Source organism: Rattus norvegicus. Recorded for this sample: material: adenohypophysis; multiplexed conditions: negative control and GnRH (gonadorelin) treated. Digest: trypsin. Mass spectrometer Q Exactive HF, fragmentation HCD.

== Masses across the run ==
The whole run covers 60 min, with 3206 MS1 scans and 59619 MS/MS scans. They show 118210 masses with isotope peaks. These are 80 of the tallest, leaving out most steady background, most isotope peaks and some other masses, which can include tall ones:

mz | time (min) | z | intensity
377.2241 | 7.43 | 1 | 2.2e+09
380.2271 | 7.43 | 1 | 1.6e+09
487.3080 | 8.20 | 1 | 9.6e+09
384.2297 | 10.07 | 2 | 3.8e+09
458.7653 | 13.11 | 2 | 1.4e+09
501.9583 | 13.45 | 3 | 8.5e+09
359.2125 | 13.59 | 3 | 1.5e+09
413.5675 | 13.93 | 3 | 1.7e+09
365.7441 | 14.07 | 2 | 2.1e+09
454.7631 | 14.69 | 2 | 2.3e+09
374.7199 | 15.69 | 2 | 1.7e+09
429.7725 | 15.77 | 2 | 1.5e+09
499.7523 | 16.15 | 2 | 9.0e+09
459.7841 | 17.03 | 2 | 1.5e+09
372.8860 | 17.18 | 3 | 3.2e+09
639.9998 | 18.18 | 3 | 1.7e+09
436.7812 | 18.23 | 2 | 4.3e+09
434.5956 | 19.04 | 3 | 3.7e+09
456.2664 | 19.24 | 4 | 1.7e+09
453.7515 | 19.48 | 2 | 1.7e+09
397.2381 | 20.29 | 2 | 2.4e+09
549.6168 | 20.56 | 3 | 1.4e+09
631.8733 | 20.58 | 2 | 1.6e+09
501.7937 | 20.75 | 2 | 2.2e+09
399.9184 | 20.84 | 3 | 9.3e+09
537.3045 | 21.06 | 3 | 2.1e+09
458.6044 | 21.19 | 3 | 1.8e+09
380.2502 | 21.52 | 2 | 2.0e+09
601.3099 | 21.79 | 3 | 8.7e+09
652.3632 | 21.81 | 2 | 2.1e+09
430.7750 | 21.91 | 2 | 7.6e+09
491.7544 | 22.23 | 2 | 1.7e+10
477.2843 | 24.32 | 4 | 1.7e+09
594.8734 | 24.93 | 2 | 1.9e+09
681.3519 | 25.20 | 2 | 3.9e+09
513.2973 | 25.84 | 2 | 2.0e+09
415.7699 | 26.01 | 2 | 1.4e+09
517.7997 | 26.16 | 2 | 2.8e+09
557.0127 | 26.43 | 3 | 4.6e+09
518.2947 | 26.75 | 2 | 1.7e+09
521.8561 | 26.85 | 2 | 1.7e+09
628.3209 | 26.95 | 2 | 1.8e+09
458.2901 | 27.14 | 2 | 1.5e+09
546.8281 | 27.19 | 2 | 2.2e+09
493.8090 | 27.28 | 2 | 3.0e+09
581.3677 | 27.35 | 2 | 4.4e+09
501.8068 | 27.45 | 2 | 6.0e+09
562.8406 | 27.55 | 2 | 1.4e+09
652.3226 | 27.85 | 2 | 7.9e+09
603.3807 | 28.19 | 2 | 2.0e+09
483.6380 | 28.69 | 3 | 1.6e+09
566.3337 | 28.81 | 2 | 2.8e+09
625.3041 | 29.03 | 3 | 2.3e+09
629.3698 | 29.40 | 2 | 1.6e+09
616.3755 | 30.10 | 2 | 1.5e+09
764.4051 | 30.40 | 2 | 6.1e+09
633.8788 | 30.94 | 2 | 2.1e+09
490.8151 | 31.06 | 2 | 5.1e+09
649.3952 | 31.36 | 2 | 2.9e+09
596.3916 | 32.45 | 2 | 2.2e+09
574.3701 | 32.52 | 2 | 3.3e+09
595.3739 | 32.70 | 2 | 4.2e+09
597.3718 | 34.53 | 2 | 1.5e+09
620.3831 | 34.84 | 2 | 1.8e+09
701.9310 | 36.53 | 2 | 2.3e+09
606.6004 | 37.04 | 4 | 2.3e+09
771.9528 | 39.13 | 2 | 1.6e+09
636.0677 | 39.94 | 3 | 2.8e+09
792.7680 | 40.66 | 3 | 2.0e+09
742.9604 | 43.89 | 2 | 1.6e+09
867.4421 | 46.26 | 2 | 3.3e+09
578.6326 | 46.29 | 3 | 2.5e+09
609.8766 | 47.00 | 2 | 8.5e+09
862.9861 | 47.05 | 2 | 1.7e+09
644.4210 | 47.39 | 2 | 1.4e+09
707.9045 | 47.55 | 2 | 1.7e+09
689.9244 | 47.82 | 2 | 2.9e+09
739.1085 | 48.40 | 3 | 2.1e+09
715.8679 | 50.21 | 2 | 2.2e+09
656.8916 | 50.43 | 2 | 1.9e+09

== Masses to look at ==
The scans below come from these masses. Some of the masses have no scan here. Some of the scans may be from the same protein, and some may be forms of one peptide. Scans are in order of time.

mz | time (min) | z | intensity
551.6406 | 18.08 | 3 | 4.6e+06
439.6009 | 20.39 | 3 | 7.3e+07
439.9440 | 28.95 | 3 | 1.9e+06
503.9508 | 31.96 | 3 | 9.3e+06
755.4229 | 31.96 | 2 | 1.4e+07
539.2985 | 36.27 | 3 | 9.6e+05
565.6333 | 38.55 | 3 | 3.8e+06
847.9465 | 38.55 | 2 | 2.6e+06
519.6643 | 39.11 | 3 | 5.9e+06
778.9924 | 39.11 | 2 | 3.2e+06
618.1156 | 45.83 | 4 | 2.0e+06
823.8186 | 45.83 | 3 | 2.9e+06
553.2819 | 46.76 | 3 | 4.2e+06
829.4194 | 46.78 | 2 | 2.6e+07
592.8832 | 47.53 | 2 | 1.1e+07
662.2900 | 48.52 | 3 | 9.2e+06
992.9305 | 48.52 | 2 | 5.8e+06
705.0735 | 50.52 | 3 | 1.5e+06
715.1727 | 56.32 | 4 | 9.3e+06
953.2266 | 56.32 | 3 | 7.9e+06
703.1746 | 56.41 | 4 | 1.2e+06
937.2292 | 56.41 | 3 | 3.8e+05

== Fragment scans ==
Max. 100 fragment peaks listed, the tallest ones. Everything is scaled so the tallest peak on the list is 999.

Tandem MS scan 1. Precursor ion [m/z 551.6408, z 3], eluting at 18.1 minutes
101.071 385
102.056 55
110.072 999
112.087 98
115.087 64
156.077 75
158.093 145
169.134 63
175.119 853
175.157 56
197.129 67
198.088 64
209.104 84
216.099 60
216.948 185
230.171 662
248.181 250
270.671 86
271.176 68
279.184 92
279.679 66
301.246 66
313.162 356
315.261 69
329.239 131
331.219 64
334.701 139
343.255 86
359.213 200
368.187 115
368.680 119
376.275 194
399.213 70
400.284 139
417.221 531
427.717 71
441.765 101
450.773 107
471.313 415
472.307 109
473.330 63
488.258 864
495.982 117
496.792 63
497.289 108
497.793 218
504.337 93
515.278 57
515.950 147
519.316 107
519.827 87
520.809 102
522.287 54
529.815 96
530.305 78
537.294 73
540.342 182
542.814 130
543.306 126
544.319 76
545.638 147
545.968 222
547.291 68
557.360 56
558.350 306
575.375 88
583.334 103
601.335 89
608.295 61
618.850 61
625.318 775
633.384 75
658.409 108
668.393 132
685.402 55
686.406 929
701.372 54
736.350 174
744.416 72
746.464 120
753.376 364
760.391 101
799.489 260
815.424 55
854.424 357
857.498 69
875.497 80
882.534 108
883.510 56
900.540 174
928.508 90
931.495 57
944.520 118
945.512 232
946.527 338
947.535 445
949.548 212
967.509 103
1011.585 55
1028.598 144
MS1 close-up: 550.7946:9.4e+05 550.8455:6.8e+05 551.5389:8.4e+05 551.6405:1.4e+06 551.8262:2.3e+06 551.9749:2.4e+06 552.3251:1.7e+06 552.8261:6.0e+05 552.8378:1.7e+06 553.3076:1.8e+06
Ranked matches:
* [TMT6plex]-VAASQLTQHAGGQR 99%
Source protein: Arfaptin-1 (Arfip1, Q9JHU5)
Fragment ions: Q immonium (101.071); H immonium (110.072); R-NH3 immonium (112.087); y1-NH3 (158.093); y1 (175.119); SQ-H2O internal (198.088); HA internal (209.104); SQ internal (216.099); intact tag (230.171); a1 (301.246); y6²⁺ (313.162); b1 (329.239); y7-NH3²⁺ (368.680); y4-H2O (399.213); y4 (417.221); y8²⁺ (427.717); b3 (471.313); y5 (488.258); precursor-H2O³⁺ (545.638); precursor-NH3³⁺ (545.968); b4 (558.350); b9²⁺ (583.334); y6-NH3 (608.295); b10²⁺ (618.850); y6 (625.318); a5 (658.409); b5-H2O (668.393); b5 (686.406); y7-NH3 (736.350); y7 (753.376); b6 (799.489); y8 (854.424); b7-H2O (882.534); b7-NH3 (883.510); b7 (900.540); y9 (967.509); b8 (1028.598)

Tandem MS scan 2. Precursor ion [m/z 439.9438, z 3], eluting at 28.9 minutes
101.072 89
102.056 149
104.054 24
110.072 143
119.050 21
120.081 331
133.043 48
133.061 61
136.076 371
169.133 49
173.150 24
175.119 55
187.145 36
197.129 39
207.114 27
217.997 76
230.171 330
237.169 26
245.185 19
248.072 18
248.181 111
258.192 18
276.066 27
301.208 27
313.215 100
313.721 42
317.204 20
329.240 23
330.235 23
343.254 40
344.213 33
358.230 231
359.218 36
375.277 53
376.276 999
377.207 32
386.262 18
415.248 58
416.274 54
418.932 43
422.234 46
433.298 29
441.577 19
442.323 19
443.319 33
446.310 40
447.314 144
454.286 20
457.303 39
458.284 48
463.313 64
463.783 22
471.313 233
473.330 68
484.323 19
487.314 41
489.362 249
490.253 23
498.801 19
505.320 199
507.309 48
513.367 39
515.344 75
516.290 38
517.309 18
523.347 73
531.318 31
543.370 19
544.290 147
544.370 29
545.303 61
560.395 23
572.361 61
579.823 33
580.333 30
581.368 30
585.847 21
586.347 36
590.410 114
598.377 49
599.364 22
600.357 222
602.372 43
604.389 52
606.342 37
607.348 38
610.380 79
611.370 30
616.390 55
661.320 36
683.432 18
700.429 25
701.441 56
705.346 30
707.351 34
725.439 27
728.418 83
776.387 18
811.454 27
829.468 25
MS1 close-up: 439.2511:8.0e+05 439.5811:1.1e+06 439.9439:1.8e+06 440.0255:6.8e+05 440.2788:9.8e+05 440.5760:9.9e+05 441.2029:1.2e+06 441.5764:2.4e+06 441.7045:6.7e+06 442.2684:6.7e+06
Ranked matches:
* [TMT6plex]-QLEQTLK[TMT6plex] 98%
Source protein: Arfaptin-1 (Arfip1, Q9JHU5)
Fragment ions: Q immonium (101.072); E immonium (102.056); intact tag (230.171); y2²⁺ (245.185); a1 (330.235); b1 (358.230); y1 (376.276); a2 (443.319); b2-NH3 (454.286); b2 (471.313); y2 (489.362); a3 (572.361); y3 (590.410); b3 (600.357); y4-NH3 (701.441); b4 (728.418); b5-H2O (811.454); b5 (829.468)

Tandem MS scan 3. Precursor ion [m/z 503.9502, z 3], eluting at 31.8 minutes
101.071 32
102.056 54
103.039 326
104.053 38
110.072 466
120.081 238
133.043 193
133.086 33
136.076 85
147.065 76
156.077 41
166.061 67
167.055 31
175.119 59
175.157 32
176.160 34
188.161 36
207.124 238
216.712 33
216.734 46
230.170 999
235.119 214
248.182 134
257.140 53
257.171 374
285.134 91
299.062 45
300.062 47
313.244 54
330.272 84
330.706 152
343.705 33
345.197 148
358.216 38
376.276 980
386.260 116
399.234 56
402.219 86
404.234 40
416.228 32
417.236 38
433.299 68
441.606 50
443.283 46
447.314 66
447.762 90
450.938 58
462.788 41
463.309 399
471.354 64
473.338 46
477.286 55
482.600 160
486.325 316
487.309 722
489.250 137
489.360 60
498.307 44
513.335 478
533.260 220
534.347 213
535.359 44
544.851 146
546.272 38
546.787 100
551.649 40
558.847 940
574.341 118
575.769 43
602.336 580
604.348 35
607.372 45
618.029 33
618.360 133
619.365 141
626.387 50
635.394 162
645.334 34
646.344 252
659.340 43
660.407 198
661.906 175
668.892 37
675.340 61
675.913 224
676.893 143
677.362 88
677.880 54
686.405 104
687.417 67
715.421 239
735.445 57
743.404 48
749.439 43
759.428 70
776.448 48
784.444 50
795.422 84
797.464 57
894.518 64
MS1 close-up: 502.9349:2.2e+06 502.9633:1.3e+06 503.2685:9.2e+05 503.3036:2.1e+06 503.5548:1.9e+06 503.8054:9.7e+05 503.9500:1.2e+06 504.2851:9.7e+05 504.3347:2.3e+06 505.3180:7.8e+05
Ranked matches:
* [TMT6plex]-N[Deamidated]GSLIC[Carbamidomethyl]TASK[TMT6plex] 99%
Source protein: Coronin (Coro1c, A6J220)
Fragment ions: C(cam) immonium (133.043); intact tag (230.170); b1 (345.197); y1 (376.276); b2 (402.219); y2 (463.309); b3 (489.250); y3 (534.347); a4 (574.341); b4 (602.336); y4 (635.394); b5 (715.421); y5 (795.422)

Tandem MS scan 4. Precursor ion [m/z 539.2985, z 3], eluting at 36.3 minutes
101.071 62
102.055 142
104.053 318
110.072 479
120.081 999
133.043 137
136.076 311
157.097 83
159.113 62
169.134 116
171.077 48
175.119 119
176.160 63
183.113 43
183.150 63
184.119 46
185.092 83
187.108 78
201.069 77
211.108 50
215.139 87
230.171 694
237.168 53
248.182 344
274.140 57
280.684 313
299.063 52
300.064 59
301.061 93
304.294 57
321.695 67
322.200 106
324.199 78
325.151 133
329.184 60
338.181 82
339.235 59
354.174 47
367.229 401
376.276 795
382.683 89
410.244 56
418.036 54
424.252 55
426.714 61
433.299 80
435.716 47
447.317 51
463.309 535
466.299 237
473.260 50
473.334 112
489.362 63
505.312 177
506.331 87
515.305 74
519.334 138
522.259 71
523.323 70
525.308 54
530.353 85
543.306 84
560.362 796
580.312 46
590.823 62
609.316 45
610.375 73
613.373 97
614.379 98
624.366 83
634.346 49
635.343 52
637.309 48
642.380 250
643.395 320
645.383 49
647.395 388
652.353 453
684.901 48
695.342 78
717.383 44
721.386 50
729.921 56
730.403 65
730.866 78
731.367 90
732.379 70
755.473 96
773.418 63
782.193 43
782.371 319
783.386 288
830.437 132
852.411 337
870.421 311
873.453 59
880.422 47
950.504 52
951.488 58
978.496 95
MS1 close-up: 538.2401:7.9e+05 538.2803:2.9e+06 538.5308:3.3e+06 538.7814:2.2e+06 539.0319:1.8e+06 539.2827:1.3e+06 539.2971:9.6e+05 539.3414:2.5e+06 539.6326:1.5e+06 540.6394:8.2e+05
Ranked matches:
* [TMT6plex]-STSFMSVSPSK[TMT6plex] 99%
Source protein: DEP domain containing MTOR-interacting protein (Deptor, F1M8Y4)
Fragment ions: M immonium (104.053); F immonium (120.081); intact tag (230.171); SVS internal (274.140); y3²⁺ (280.684); y4²⁺ (324.199); y1 (376.276); y2 (463.309); y3 (560.362); y9-H2O²⁺ (590.823); b4-H2O (634.346); y4 (647.395); b4 (652.353); b5 (783.386); b6-H2O (852.411); b6 (870.421); b7-H2O (951.488)

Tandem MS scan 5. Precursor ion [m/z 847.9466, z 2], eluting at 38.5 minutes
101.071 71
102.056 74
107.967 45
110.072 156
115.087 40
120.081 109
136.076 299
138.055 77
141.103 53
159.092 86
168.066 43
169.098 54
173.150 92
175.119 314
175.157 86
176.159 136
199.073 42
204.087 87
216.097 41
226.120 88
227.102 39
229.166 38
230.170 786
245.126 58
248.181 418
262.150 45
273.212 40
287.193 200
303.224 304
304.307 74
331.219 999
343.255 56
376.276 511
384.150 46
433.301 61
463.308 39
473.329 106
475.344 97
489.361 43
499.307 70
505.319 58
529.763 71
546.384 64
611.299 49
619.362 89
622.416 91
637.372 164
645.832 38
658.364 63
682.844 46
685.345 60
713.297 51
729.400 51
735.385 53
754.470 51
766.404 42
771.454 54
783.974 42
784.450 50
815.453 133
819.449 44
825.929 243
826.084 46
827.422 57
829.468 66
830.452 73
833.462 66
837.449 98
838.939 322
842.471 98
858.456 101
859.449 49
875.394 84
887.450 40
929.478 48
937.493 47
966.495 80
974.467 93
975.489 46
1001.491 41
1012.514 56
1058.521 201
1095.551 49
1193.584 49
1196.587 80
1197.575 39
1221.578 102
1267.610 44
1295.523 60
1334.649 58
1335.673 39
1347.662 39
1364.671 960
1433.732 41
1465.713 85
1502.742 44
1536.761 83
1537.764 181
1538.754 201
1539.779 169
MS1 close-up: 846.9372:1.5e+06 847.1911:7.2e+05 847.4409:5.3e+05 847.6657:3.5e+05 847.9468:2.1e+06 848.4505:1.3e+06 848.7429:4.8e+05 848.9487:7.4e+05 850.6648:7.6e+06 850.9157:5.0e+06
Ranked matches:
* [TMT6plex]-TPATEEAEYLVSR 99%
Source protein: 5-phosphohydroxy-L-lysine phospho-lyase (Phykpl, A0A8J8XD81)
Fragment ions: E immonium (102.056); Y immonium (136.076); PA-CO internal (141.103); PA internal (169.098); y1 (175.119); intact tag (230.170); y2-NH3 (245.126); y2 (262.150); a1 (303.224); b1 (331.219); b3 (499.307); y5-H2O (619.362); y5 (637.372); y12²⁺ (682.844); b5 (729.400); y6 (766.404); y7-H2O (819.449); a6 (830.452); y7 (837.449); precursor-H2O²⁺ (838.939); b6 (858.456); b7 (929.478); y8 (966.495); b8 (1058.521); y9 (1095.551); a9 (1193.584); y10 (1196.587); b9 (1221.578); y11 (1267.610); b10 (1334.649); y12-NH3 (1347.662); y12 (1364.671); b11 (1433.732); b12-H2O (1502.742)

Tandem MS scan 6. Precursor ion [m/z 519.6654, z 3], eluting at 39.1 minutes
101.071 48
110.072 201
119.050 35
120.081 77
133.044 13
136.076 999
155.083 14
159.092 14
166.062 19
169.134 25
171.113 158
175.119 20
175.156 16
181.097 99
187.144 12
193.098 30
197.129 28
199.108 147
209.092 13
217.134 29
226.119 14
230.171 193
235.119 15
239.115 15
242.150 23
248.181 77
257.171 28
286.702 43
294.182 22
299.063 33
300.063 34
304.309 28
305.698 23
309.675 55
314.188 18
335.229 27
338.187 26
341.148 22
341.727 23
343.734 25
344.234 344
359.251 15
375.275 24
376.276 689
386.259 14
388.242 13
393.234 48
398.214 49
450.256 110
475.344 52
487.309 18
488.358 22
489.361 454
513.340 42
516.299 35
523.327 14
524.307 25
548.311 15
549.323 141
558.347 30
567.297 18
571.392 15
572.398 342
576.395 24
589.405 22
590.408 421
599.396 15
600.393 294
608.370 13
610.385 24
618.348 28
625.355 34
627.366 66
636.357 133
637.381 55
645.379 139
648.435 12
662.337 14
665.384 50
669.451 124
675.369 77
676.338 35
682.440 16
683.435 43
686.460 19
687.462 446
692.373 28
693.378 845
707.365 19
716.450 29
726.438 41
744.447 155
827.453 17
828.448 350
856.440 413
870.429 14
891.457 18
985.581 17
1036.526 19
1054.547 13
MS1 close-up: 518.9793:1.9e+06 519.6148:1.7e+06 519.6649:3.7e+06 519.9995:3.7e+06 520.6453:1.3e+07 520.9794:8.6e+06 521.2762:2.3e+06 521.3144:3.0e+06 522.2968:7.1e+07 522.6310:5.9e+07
Ranked matches:
* [TMT6plex]-VGTASVLQPVK[TMT6plex] 99%
Source protein: Glutamine-rich 1 (Qrich1, A0A8I6AW46)
Fragment ions: Q immonium (101.071); intact tag (230.171); y3²⁺ (286.702); y1-NH3 (359.251); y1 (376.276); b2 (386.259); y2 (475.344); b3 (487.309); b4 (558.347); y3 (572.398); b5-H2O (627.366); b5 (645.379); y4-NH3 (683.435); a6 (716.450); b6-H2O (726.438); b6 (744.447); b8 (985.581)

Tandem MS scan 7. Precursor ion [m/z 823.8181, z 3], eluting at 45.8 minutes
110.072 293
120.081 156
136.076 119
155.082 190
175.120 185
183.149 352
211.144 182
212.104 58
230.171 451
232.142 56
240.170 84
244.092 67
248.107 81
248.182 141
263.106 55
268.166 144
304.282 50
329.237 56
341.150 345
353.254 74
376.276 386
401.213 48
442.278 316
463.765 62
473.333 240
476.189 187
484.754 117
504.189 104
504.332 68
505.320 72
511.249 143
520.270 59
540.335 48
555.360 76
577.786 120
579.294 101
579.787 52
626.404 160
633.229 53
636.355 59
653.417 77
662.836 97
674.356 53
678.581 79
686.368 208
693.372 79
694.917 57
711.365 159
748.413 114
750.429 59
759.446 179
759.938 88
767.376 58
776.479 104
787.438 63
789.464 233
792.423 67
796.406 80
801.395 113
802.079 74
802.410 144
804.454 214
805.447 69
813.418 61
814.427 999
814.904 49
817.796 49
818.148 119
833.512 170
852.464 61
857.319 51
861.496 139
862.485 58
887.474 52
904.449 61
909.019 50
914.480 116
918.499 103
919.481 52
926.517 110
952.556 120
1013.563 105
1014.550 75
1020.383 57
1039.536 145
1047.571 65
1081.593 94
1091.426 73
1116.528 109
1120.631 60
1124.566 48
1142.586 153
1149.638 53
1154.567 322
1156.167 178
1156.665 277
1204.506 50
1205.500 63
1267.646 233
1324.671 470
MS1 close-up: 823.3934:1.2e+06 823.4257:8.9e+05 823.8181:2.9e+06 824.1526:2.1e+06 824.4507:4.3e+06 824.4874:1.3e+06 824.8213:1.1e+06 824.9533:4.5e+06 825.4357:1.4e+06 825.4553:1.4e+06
Ranked matches:
* [TMT6plex]-GGPVILADEIK[TMT6plex]NPAMEK[TMT6plex] 99%
Source protein: Arfaptin-1 (Arfip1, Q9JHU5)
Fragment ions: intact tag (230.171); y1 (376.276); y2 (505.320); b4 (540.335); y3 (636.355); b5 (653.417); y8²⁺ (694.917); y9-H2O²⁺ (750.429); y9²⁺ (759.446); b11²⁺ (776.479); y5 (804.454); precursor-NH3³⁺ (818.148); b12²⁺ (833.512); y11²⁺ (852.464); y12²⁺ (909.019); y6 (918.499); b8 (952.556); b16²⁺ (1047.571); b9 (1081.593)

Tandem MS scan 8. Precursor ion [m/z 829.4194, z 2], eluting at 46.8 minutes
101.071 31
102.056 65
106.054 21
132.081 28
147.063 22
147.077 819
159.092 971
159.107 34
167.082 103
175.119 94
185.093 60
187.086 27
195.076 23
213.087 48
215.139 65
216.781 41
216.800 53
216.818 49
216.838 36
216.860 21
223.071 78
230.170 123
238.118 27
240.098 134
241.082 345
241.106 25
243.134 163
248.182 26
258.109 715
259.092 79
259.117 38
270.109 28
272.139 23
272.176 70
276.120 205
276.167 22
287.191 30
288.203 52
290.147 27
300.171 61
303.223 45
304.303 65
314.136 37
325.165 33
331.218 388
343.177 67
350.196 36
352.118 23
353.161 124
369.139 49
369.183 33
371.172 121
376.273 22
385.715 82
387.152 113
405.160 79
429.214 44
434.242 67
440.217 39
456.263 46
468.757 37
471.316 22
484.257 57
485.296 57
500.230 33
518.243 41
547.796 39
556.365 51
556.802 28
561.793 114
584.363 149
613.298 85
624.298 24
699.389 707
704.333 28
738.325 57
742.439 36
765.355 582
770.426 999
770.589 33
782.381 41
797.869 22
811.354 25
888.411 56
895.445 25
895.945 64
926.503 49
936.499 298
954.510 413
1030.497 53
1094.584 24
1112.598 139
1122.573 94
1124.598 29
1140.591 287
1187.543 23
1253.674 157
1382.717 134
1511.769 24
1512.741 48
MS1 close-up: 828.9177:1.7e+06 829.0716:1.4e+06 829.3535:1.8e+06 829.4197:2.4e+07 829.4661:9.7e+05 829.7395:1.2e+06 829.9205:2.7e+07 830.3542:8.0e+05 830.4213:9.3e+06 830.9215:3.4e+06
Ranked matches:
* [TMT6plex]-TPGVDAPSWLEEQ 99%
Source protein: Arfaptin-1 (Arfip1, Q9JHU5)
Fragment ions: Q immonium (101.071); E immonium (102.056); y1 (147.077); W immonium (159.092); PS-H2O internal (167.082); PS internal (185.093); LE-CO internal (215.139); intact tag (230.170); LE internal (243.134); y2-H2O (258.109); y2-NH3 (259.092); WL-CO internal (272.176); y2 (276.120); WL internal (300.171); a1 (303.223); b1 (331.218); PSW-H2O internal (353.161); PSW internal (371.172); y3-H2O (387.152); y3 (405.160); WLE internal (429.214); PGVDA internal (440.217); PSWL internal (484.257); b3 (485.296); y4-H2O (500.230); y4 (518.243); a4 (556.365); b4 (584.363); PSWLE internal (613.298); b5 (699.389); y5 (704.333); b6 (770.426); y7 (888.411); b8-H2O (936.499); b8 (954.510); a9 (1112.598); b9-H2O (1122.573); b9 (1140.591); b10 (1253.674); b11 (1382.717); b12 (1511.769)

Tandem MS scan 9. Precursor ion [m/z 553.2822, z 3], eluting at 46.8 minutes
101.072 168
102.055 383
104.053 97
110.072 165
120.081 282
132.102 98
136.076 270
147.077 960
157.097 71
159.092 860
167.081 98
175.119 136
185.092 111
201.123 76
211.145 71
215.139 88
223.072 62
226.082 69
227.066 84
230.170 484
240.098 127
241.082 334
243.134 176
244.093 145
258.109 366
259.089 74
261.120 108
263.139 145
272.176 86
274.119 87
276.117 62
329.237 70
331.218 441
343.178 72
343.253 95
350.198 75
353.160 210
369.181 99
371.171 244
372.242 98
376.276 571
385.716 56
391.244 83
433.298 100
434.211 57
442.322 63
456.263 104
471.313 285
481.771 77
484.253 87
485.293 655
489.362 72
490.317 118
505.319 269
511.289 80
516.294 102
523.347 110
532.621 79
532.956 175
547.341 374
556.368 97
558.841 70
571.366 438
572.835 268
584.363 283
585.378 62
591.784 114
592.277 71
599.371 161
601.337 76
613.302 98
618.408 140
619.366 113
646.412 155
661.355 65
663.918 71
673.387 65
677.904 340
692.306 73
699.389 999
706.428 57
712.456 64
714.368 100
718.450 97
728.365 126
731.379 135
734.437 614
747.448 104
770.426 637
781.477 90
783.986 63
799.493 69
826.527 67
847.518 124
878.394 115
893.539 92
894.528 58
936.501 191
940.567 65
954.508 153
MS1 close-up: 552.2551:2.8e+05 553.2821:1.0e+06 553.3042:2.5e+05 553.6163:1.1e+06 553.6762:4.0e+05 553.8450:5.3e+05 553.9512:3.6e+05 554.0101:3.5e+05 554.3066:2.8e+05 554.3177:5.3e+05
Same neutral mass as scan 8, in a different charge state and at about the same time. Shared peaks include scan 8's b1, b3, b4, b5, b6, b8, y1 and y2.
Ranked matches:
* [TMT6plex]-TPGVDAPSWLEEQ 99%
Source protein: Arfaptin-1 (Arfip1, Q9JHU5)
Fragment ions: Q immonium (101.072); E immonium (102.055); y1 (147.077); W immonium (159.092); intact tag (230.170); y2-H2O (258.109); y2 (276.117); b1 (331.218); PSW-H2O internal (353.160); PSW internal (371.171); PSWL internal (484.253); b3 (485.293); a4 (556.368); b4 (584.363); PSWLE internal (613.302); b5 (699.389); b6 (770.426); b8-H2O (936.501); b8 (954.508)

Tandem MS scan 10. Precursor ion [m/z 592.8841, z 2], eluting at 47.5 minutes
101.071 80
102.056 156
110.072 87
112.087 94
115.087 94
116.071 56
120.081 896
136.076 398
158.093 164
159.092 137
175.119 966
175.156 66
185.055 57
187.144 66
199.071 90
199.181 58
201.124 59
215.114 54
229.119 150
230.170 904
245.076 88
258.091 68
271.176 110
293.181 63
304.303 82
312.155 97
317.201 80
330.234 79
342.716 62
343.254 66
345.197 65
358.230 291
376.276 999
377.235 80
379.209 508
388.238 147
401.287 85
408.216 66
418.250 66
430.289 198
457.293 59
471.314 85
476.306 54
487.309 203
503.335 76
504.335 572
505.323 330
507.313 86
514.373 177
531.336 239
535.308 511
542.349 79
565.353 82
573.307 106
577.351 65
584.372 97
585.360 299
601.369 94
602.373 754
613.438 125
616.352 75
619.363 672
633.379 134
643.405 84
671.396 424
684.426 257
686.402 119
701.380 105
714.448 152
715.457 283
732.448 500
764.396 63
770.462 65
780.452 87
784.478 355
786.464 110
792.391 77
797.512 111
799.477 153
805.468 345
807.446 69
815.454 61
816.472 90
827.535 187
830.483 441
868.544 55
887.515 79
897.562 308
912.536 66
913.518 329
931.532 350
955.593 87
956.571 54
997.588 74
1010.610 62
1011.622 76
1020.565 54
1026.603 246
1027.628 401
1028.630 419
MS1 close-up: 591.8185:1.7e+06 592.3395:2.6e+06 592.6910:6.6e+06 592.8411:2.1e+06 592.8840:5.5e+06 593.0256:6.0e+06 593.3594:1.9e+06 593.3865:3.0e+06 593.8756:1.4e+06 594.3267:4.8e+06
Ranked matches:
* [TMT6plex]-QLAEILLR 99%
Source protein: Tetratricopeptide repeat protein 7B (Ttc7b, A0A8I6A7F1)
Fragment ions: Q immonium (101.071); E immonium (102.056); R-NH3 immonium (112.087); y1-NH3 (158.093); y1 (175.119); intact tag (230.170); y2-NH3 (271.176); a1 (330.234); b1 (358.230); y3 (401.287); b2 (471.314); y4 (514.373); b3 (542.349); precursor-NH3²⁺ (584.372); b4 (671.396); y6 (714.448); b5 (784.478); y7 (827.535); b6 (897.562)
Likely also present: [TMT6plex]-TISALDLAPEVGK[TMT6plex], 3+, precursor 591.36. Ions: y1 (376.276); b3 (531.336); b4 (602.373); b5 (715.457); b6 (830.483)

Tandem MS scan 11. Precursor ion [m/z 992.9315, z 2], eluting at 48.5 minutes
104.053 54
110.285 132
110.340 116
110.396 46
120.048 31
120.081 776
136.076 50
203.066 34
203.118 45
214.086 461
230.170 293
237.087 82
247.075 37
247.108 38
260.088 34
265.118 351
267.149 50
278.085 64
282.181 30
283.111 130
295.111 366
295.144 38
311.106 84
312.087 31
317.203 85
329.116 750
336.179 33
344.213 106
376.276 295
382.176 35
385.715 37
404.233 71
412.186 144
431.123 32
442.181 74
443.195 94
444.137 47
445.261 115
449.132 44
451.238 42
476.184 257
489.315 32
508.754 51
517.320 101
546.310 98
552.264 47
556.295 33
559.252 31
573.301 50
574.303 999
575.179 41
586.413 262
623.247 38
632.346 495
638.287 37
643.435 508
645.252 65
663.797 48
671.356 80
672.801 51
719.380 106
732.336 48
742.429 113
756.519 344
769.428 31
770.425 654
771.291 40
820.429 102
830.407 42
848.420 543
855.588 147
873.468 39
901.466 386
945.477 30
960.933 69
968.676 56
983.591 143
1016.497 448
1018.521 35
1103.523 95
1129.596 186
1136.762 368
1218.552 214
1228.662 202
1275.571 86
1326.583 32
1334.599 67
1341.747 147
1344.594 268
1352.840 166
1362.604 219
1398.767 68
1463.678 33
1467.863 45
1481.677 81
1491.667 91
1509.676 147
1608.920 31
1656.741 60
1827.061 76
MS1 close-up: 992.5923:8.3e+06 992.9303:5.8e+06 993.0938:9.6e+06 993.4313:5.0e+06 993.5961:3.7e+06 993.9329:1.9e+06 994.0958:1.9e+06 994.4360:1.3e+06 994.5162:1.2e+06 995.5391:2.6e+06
Ranked matches:
* [TMT6plex]-NTEPVMDSDGSFFM[Oxidation]Y 99%
Source protein: Ig gamma-2B chain C region (Igh-1a, P20761)
Fragment ions: M immonium (104.053); F immonium (120.081); Y immonium (136.076); DS internal (203.066); intact tag (230.170); MD internal (247.075); SDG internal (260.088); y2-CH4SO (265.118); FF-CO internal (267.149); FM[Oxidation] internal (295.111); FF internal (295.144); y2-H2O (311.106); y2 (329.116); b1 (344.213); SFF internal (382.176); y3-CH4SO (412.186); FFM[Oxidation] internal (442.181); PVMD internal (443.195); b2 (445.261); MDSD internal (449.132); y3 (476.184); a3 (546.310); b3-H2O (556.295); y4-CH4SO (559.252); b3 (574.303); PVMDSD internal (645.252); b4 (671.356); a5 (742.429); b5 (770.425); a6 (873.468); b6 (901.466); precursor-CH4SO²⁺ (960.933); b7 (1016.497); b8 (1103.523); b9 (1218.552); b10 (1275.571); b11-H2O (1344.594); b11 (1362.604); a12 (1481.677); b12-H2O (1491.667); b12 (1509.676); b13 (1656.741)

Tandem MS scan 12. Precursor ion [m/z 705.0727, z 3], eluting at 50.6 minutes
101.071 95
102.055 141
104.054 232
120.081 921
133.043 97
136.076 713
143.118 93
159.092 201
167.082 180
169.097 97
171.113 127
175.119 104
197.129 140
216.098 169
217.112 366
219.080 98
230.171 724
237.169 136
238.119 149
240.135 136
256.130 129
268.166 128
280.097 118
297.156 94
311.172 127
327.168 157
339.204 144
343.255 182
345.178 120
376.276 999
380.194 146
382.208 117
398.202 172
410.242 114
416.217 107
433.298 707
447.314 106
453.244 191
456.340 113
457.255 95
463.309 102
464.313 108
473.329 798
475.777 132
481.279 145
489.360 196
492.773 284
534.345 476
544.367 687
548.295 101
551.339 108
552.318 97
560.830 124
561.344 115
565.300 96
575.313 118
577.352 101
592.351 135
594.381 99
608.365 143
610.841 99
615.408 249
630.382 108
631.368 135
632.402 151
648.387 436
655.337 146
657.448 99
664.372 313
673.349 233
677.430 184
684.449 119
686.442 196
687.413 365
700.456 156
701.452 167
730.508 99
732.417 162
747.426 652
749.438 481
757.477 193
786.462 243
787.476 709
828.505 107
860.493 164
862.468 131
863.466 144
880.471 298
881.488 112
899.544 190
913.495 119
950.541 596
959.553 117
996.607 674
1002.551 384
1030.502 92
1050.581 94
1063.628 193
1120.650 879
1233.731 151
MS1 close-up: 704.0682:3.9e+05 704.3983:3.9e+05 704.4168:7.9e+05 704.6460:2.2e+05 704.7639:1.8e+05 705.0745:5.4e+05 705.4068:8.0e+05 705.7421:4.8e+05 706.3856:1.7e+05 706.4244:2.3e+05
Ranked matches:
* [TMT6plex]-LLTTEYLGIMTNTGK[TMT6plex] 99%
Source protein: LisH domain-containing protein ARMC9 (Armc9, A1A5P5)
Fragment ions: E immonium (102.055); M immonium (104.054); Y immonium (136.076); intact tag (230.171); b1 (343.255); y1 (376.276); y2 (433.298); b2 (456.340); y3 (534.345); y4-H2O (630.382); y4-NH3 (631.368); y4 (648.387); y5-NH3 (732.417); y5 (749.438); b5 (787.476); y6-H2O (862.468); y6-H2O 13C (863.466); y6 (880.471); b6 (950.541); y8 (1050.581); b7 (1063.628); b8 (1120.650); b9 (1233.731)

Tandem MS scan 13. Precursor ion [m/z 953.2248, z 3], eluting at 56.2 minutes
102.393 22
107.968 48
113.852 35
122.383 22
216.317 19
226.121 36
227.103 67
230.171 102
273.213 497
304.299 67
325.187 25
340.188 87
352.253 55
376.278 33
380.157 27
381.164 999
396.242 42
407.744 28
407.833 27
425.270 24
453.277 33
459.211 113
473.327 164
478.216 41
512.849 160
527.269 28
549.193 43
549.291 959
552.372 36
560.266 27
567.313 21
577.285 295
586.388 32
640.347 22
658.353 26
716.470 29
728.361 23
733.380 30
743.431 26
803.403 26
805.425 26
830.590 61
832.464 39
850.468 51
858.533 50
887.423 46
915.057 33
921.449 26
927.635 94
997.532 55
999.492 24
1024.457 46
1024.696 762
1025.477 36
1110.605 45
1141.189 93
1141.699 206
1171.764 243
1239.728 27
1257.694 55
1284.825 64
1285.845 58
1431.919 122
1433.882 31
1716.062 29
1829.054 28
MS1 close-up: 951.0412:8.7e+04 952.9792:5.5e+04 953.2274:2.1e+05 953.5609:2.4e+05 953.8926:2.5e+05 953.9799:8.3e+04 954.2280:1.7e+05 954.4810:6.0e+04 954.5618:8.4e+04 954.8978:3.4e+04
Ranked matches:
* [TMT6plex]-C[Trioxidation]PVPELLGGPSVFIFPPK[TMT6plex]PK[TMT6plex] 90%
Source protein: Ig gamma-2B chain C region (Igh-1a, P20761)
Fragment ions: PE internal (227.103); intact tag (230.171); LGGP internal (325.187); PEL internal (340.188); y1 (376.278); b1 (381.164); y2 (473.327); b2 (478.216); y5²⁺ (512.849); a3 (549.291); PPK[TMT6plex] internal (552.372); PELLGG internal (567.313); b3 (577.285); y6²⁺ (586.388); y8²⁺ (716.470); y3 (830.590); y13²⁺ (915.057); y4 (927.635); y5 (1024.696); y17²⁺ (1141.189); y17²⁺ 13C (1141.699); y6 (1171.764); y7 (1284.825); y8 (1431.919)

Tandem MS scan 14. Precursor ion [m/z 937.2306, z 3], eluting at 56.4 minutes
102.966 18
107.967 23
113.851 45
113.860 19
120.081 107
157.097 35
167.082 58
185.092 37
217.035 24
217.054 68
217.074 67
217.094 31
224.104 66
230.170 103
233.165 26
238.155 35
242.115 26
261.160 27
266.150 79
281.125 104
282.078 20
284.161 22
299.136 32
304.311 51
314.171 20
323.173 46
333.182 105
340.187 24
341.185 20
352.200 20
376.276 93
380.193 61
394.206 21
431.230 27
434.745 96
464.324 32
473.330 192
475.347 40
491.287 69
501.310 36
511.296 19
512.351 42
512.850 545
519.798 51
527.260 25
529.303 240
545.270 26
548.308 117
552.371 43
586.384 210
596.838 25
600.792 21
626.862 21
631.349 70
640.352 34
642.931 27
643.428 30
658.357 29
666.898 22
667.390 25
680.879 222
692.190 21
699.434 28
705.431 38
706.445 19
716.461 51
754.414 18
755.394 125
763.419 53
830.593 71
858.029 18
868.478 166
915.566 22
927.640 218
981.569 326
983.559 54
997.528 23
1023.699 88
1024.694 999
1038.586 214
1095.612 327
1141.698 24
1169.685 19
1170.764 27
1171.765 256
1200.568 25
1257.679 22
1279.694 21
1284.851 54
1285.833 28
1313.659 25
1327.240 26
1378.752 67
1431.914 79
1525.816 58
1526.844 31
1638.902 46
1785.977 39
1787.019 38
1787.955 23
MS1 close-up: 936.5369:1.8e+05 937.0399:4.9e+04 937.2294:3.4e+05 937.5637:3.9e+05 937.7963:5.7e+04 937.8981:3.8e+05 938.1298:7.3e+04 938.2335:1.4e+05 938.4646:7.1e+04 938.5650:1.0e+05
Against scan 13, this peptide measures about 47.98 Da lighter. Shared peaks include scan 13's y4, y5, y5²⁺, y6, y6²⁺, y7, y8 and y8²⁺. Moved by the same mass: scan 13's b1 to 333.182, b3 to 529.303.
Ranked matches:
* [TMT6plex]-CPVPELLGGPSVFIFPPK[TMT6plex]PK[TMT6plex] 99%
Source protein: Ig gamma-2B chain C region (Igh-1a, P20761)
Fragment ions: F immonium (120.081); PS-CO internal (157.097); PS-H2O internal (167.082); PS internal (185.092); GPS-H2O internal (224.104); intact tag (230.170); FI-CO internal (233.165); GPS internal (242.115); FI internal (261.160); PSV-H2O internal (266.150); PSV internal (284.161); GGPS internal (299.136); b1 (333.182); PEL internal (340.187); GPSV internal (341.185); y1 (376.276); PSVF internal (431.230); y4²⁺ (464.324); y2 (473.330); a3 (501.310); b3-H2O (511.296); y5²⁺ (512.850); b3 (529.303); PPK[TMT6plex] internal (552.371); y6²⁺ (586.384); y7²⁺ (642.931); y7²⁺ 13C (643.428); y8²⁺ (716.461); b5 (755.394); y3 (830.593); y11²⁺ (858.029); b6 (868.478); y4 (927.640); b7 (981.569); y5 (1024.694); b8 (1038.586); b9 (1095.612); y6 (1171.765); b11 (1279.694); y7 (1284.851); b12 (1378.752); y8 (1431.914); b13 (1525.816); b14 (1638.902); b15 (1785.977)

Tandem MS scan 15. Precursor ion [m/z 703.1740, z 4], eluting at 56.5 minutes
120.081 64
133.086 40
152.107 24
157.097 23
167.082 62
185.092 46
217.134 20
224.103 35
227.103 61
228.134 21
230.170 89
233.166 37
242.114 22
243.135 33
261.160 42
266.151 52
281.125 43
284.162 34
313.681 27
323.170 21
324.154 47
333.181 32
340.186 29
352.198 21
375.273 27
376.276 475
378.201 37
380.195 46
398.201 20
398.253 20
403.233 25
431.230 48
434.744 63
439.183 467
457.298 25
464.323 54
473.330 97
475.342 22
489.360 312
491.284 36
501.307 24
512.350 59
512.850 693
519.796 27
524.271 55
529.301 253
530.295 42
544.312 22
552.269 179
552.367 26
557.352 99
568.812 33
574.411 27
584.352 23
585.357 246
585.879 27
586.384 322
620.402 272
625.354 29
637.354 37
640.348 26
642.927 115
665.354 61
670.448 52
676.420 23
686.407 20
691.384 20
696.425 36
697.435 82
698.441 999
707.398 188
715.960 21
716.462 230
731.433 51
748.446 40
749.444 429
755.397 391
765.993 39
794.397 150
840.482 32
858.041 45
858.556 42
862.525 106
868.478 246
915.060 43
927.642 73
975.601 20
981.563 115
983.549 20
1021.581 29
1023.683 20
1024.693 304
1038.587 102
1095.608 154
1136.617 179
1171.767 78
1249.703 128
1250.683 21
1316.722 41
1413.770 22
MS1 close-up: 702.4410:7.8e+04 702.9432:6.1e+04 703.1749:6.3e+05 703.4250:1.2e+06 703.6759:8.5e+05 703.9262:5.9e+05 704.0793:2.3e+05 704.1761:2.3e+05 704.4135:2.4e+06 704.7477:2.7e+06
Same neutral mass as scan 14, in a different charge state and at about the same time. The peaks in common include scan 14's y4²⁺, y5, y5²⁺, y6, y6²⁺, y7²⁺, y8²⁺ and y11²⁺.
Ranked matches:
* [TMT6plex]-CPVPELLGGPSVFIFPPK[TMT6plex]PK[TMT6plex] 99%
Source protein: Ig gamma-2B chain C region (Igh-1a, P20761)
Fragment ions: F immonium (120.081); GPS-H2O internal (224.103); LGG internal (228.134); intact tag (230.170); GPS internal (242.114); PSV-H2O internal (266.151); PSV internal (284.162); b1 (333.181); PEL internal (340.186); y1 (376.276); PSVF internal (431.230); y4²⁺ (464.323); y2 (473.330); a3 (501.307); y5²⁺ (512.850); b3 (529.301); PSVFI internal (544.312); PPK[TMT6plex] internal (552.367); y6²⁺ (586.384); y7²⁺ (642.927); PSVFIF internal (691.384); y8²⁺ (716.462); b5 (755.397); y9²⁺ (765.993); a6 (840.482); y11²⁺ (858.041); b6 (868.478); y13²⁺ (915.060); y4 (927.642); b7 (981.563); y5 (1024.693); b8 (1038.587); b9 (1095.608); y6 (1171.767)

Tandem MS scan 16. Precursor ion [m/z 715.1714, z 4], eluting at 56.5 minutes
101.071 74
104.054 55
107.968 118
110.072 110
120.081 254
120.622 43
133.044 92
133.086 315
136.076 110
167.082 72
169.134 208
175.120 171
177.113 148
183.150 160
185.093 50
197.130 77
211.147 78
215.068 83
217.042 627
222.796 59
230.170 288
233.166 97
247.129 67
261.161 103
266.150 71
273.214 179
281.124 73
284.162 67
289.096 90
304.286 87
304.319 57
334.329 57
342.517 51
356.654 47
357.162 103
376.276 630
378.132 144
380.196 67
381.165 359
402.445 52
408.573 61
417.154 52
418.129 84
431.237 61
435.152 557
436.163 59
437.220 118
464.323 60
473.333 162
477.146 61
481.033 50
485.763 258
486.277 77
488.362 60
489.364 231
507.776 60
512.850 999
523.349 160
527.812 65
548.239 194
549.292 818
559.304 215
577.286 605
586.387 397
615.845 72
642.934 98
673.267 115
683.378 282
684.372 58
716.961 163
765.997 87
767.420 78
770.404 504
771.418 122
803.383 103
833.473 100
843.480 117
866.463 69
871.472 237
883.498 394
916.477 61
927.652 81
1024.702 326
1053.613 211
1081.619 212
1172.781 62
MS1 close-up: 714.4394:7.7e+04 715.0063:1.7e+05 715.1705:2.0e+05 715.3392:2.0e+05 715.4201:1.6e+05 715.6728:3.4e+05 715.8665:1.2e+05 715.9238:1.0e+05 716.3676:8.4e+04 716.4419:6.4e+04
The same neutral mass as scan 13, in a different charge state and at about the same time. The peaks in common include scan 13's b1, b3, y1, y2, y4, y5, y5²⁺ and y6²⁺.
Ranked matches:
* [TMT6plex]-C[Trioxidation]PVPELLGGPSVFIFPPK[TMT6plex]PK[TMT6plex] 90%
Source protein: Ig gamma-2B chain C region (Igh-1a, P20761)
Fragment ions: F immonium (120.081); intact tag (230.170); PSV-H2O internal (266.150); PSV internal (284.162); y1 (376.276); b1 (381.165); y4²⁺ (464.323); y2 (473.333); y5²⁺ (512.850); a3 (549.292); b3 (577.286); y6²⁺ (586.387); y7²⁺ (642.934); y9²⁺ (765.997); b5 (803.383); b6 (916.477); y4 (927.652); y5 (1024.702)

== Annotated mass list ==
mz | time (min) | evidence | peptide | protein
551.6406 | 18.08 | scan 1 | [TMT6plex]-VAASQLTQHAGGQR | Arfip1
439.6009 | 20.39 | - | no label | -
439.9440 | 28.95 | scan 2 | [TMT6plex]-QLEQTLK[TMT6plex] | Arfip1
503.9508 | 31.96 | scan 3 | [TMT6plex]-N[Deamidated]GSLIC[Carbamidomethyl]TASK[TMT6plex] | Coro1c
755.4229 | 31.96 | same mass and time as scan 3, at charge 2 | [TMT6plex]-N[Deamidated]GSLIC[Carbamidomethyl]TASK[TMT6plex] | Coro1c
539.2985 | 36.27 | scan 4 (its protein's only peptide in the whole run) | [TMT6plex]-STSFMSVSPSK[TMT6plex] | Deptor (rests on one peptide)
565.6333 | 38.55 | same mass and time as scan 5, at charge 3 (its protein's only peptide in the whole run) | [TMT6plex]-TPATEEAEYLVSR | Phykpl (rests on one peptide)
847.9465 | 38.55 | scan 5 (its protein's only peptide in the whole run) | [TMT6plex]-TPATEEAEYLVSR | Phykpl (rests on one peptide)
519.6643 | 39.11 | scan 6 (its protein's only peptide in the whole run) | [TMT6plex]-VGTASVLQPVK[TMT6plex] | Qrich1 (rests on one peptide)
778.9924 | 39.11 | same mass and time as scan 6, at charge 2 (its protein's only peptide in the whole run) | [TMT6plex]-VGTASVLQPVK[TMT6plex] | Qrich1 (rests on one peptide)
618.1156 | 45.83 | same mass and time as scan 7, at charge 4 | [TMT6plex]-GGPVILADEIK[TMT6plex]NPAMEK[TMT6plex] | Arfip1
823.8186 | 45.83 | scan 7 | [TMT6plex]-GGPVILADEIK[TMT6plex]NPAMEK[TMT6plex] | Arfip1
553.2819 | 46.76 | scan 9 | [TMT6plex]-TPGVDAPSWLEEQ | Arfip1
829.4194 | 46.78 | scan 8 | [TMT6plex]-TPGVDAPSWLEEQ | Arfip1
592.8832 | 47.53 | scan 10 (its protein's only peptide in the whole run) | [TMT6plex]-QLAEILLR | Ttc7b (rests on one peptide)
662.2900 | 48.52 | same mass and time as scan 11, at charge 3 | [TMT6plex]-NTEPVMDSDGSFFM[Oxidation]Y | Igh-1a
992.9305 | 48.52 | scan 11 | [TMT6plex]-NTEPVMDSDGSFFM[Oxidation]Y | Igh-1a
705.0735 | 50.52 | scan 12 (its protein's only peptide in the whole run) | [TMT6plex]-LLTTEYLGIMTNTGK[TMT6plex] | Armc9 (rests on one peptide)
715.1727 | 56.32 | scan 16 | [TMT6plex]-C[Trioxidation]PVPELLGGPSVFIFPPK[TMT6plex]PK[TMT6plex] | Igh-1a
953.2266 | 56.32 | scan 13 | [TMT6plex]-C[Trioxidation]PVPELLGGPSVFIFPPK[TMT6plex]PK[TMT6plex] | Igh-1a
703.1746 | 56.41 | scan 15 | [TMT6plex]-CPVPELLGGPSVFIFPPK[TMT6plex]PK[TMT6plex] | Igh-1a
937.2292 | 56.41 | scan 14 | [TMT6plex]-CPVPELLGGPSVFIFPPK[TMT6plex]PK[TMT6plex] | Igh-1a

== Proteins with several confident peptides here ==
- Scans 1, 2, 7, 8 and 9: 4 peptides of Arfaptin-1 (Arfip1, Q9JHU5). These scans cover residues 83-96, 101-117, 340-346 and 354-366 of its 366 residues.
- Scans 11, 13, 14, 15 and 16: 2 peptides of Ig gamma-2B chain C region (Igh-1a, P20761). These scans cover residues 115-134 and 279-293 of its 333 residues.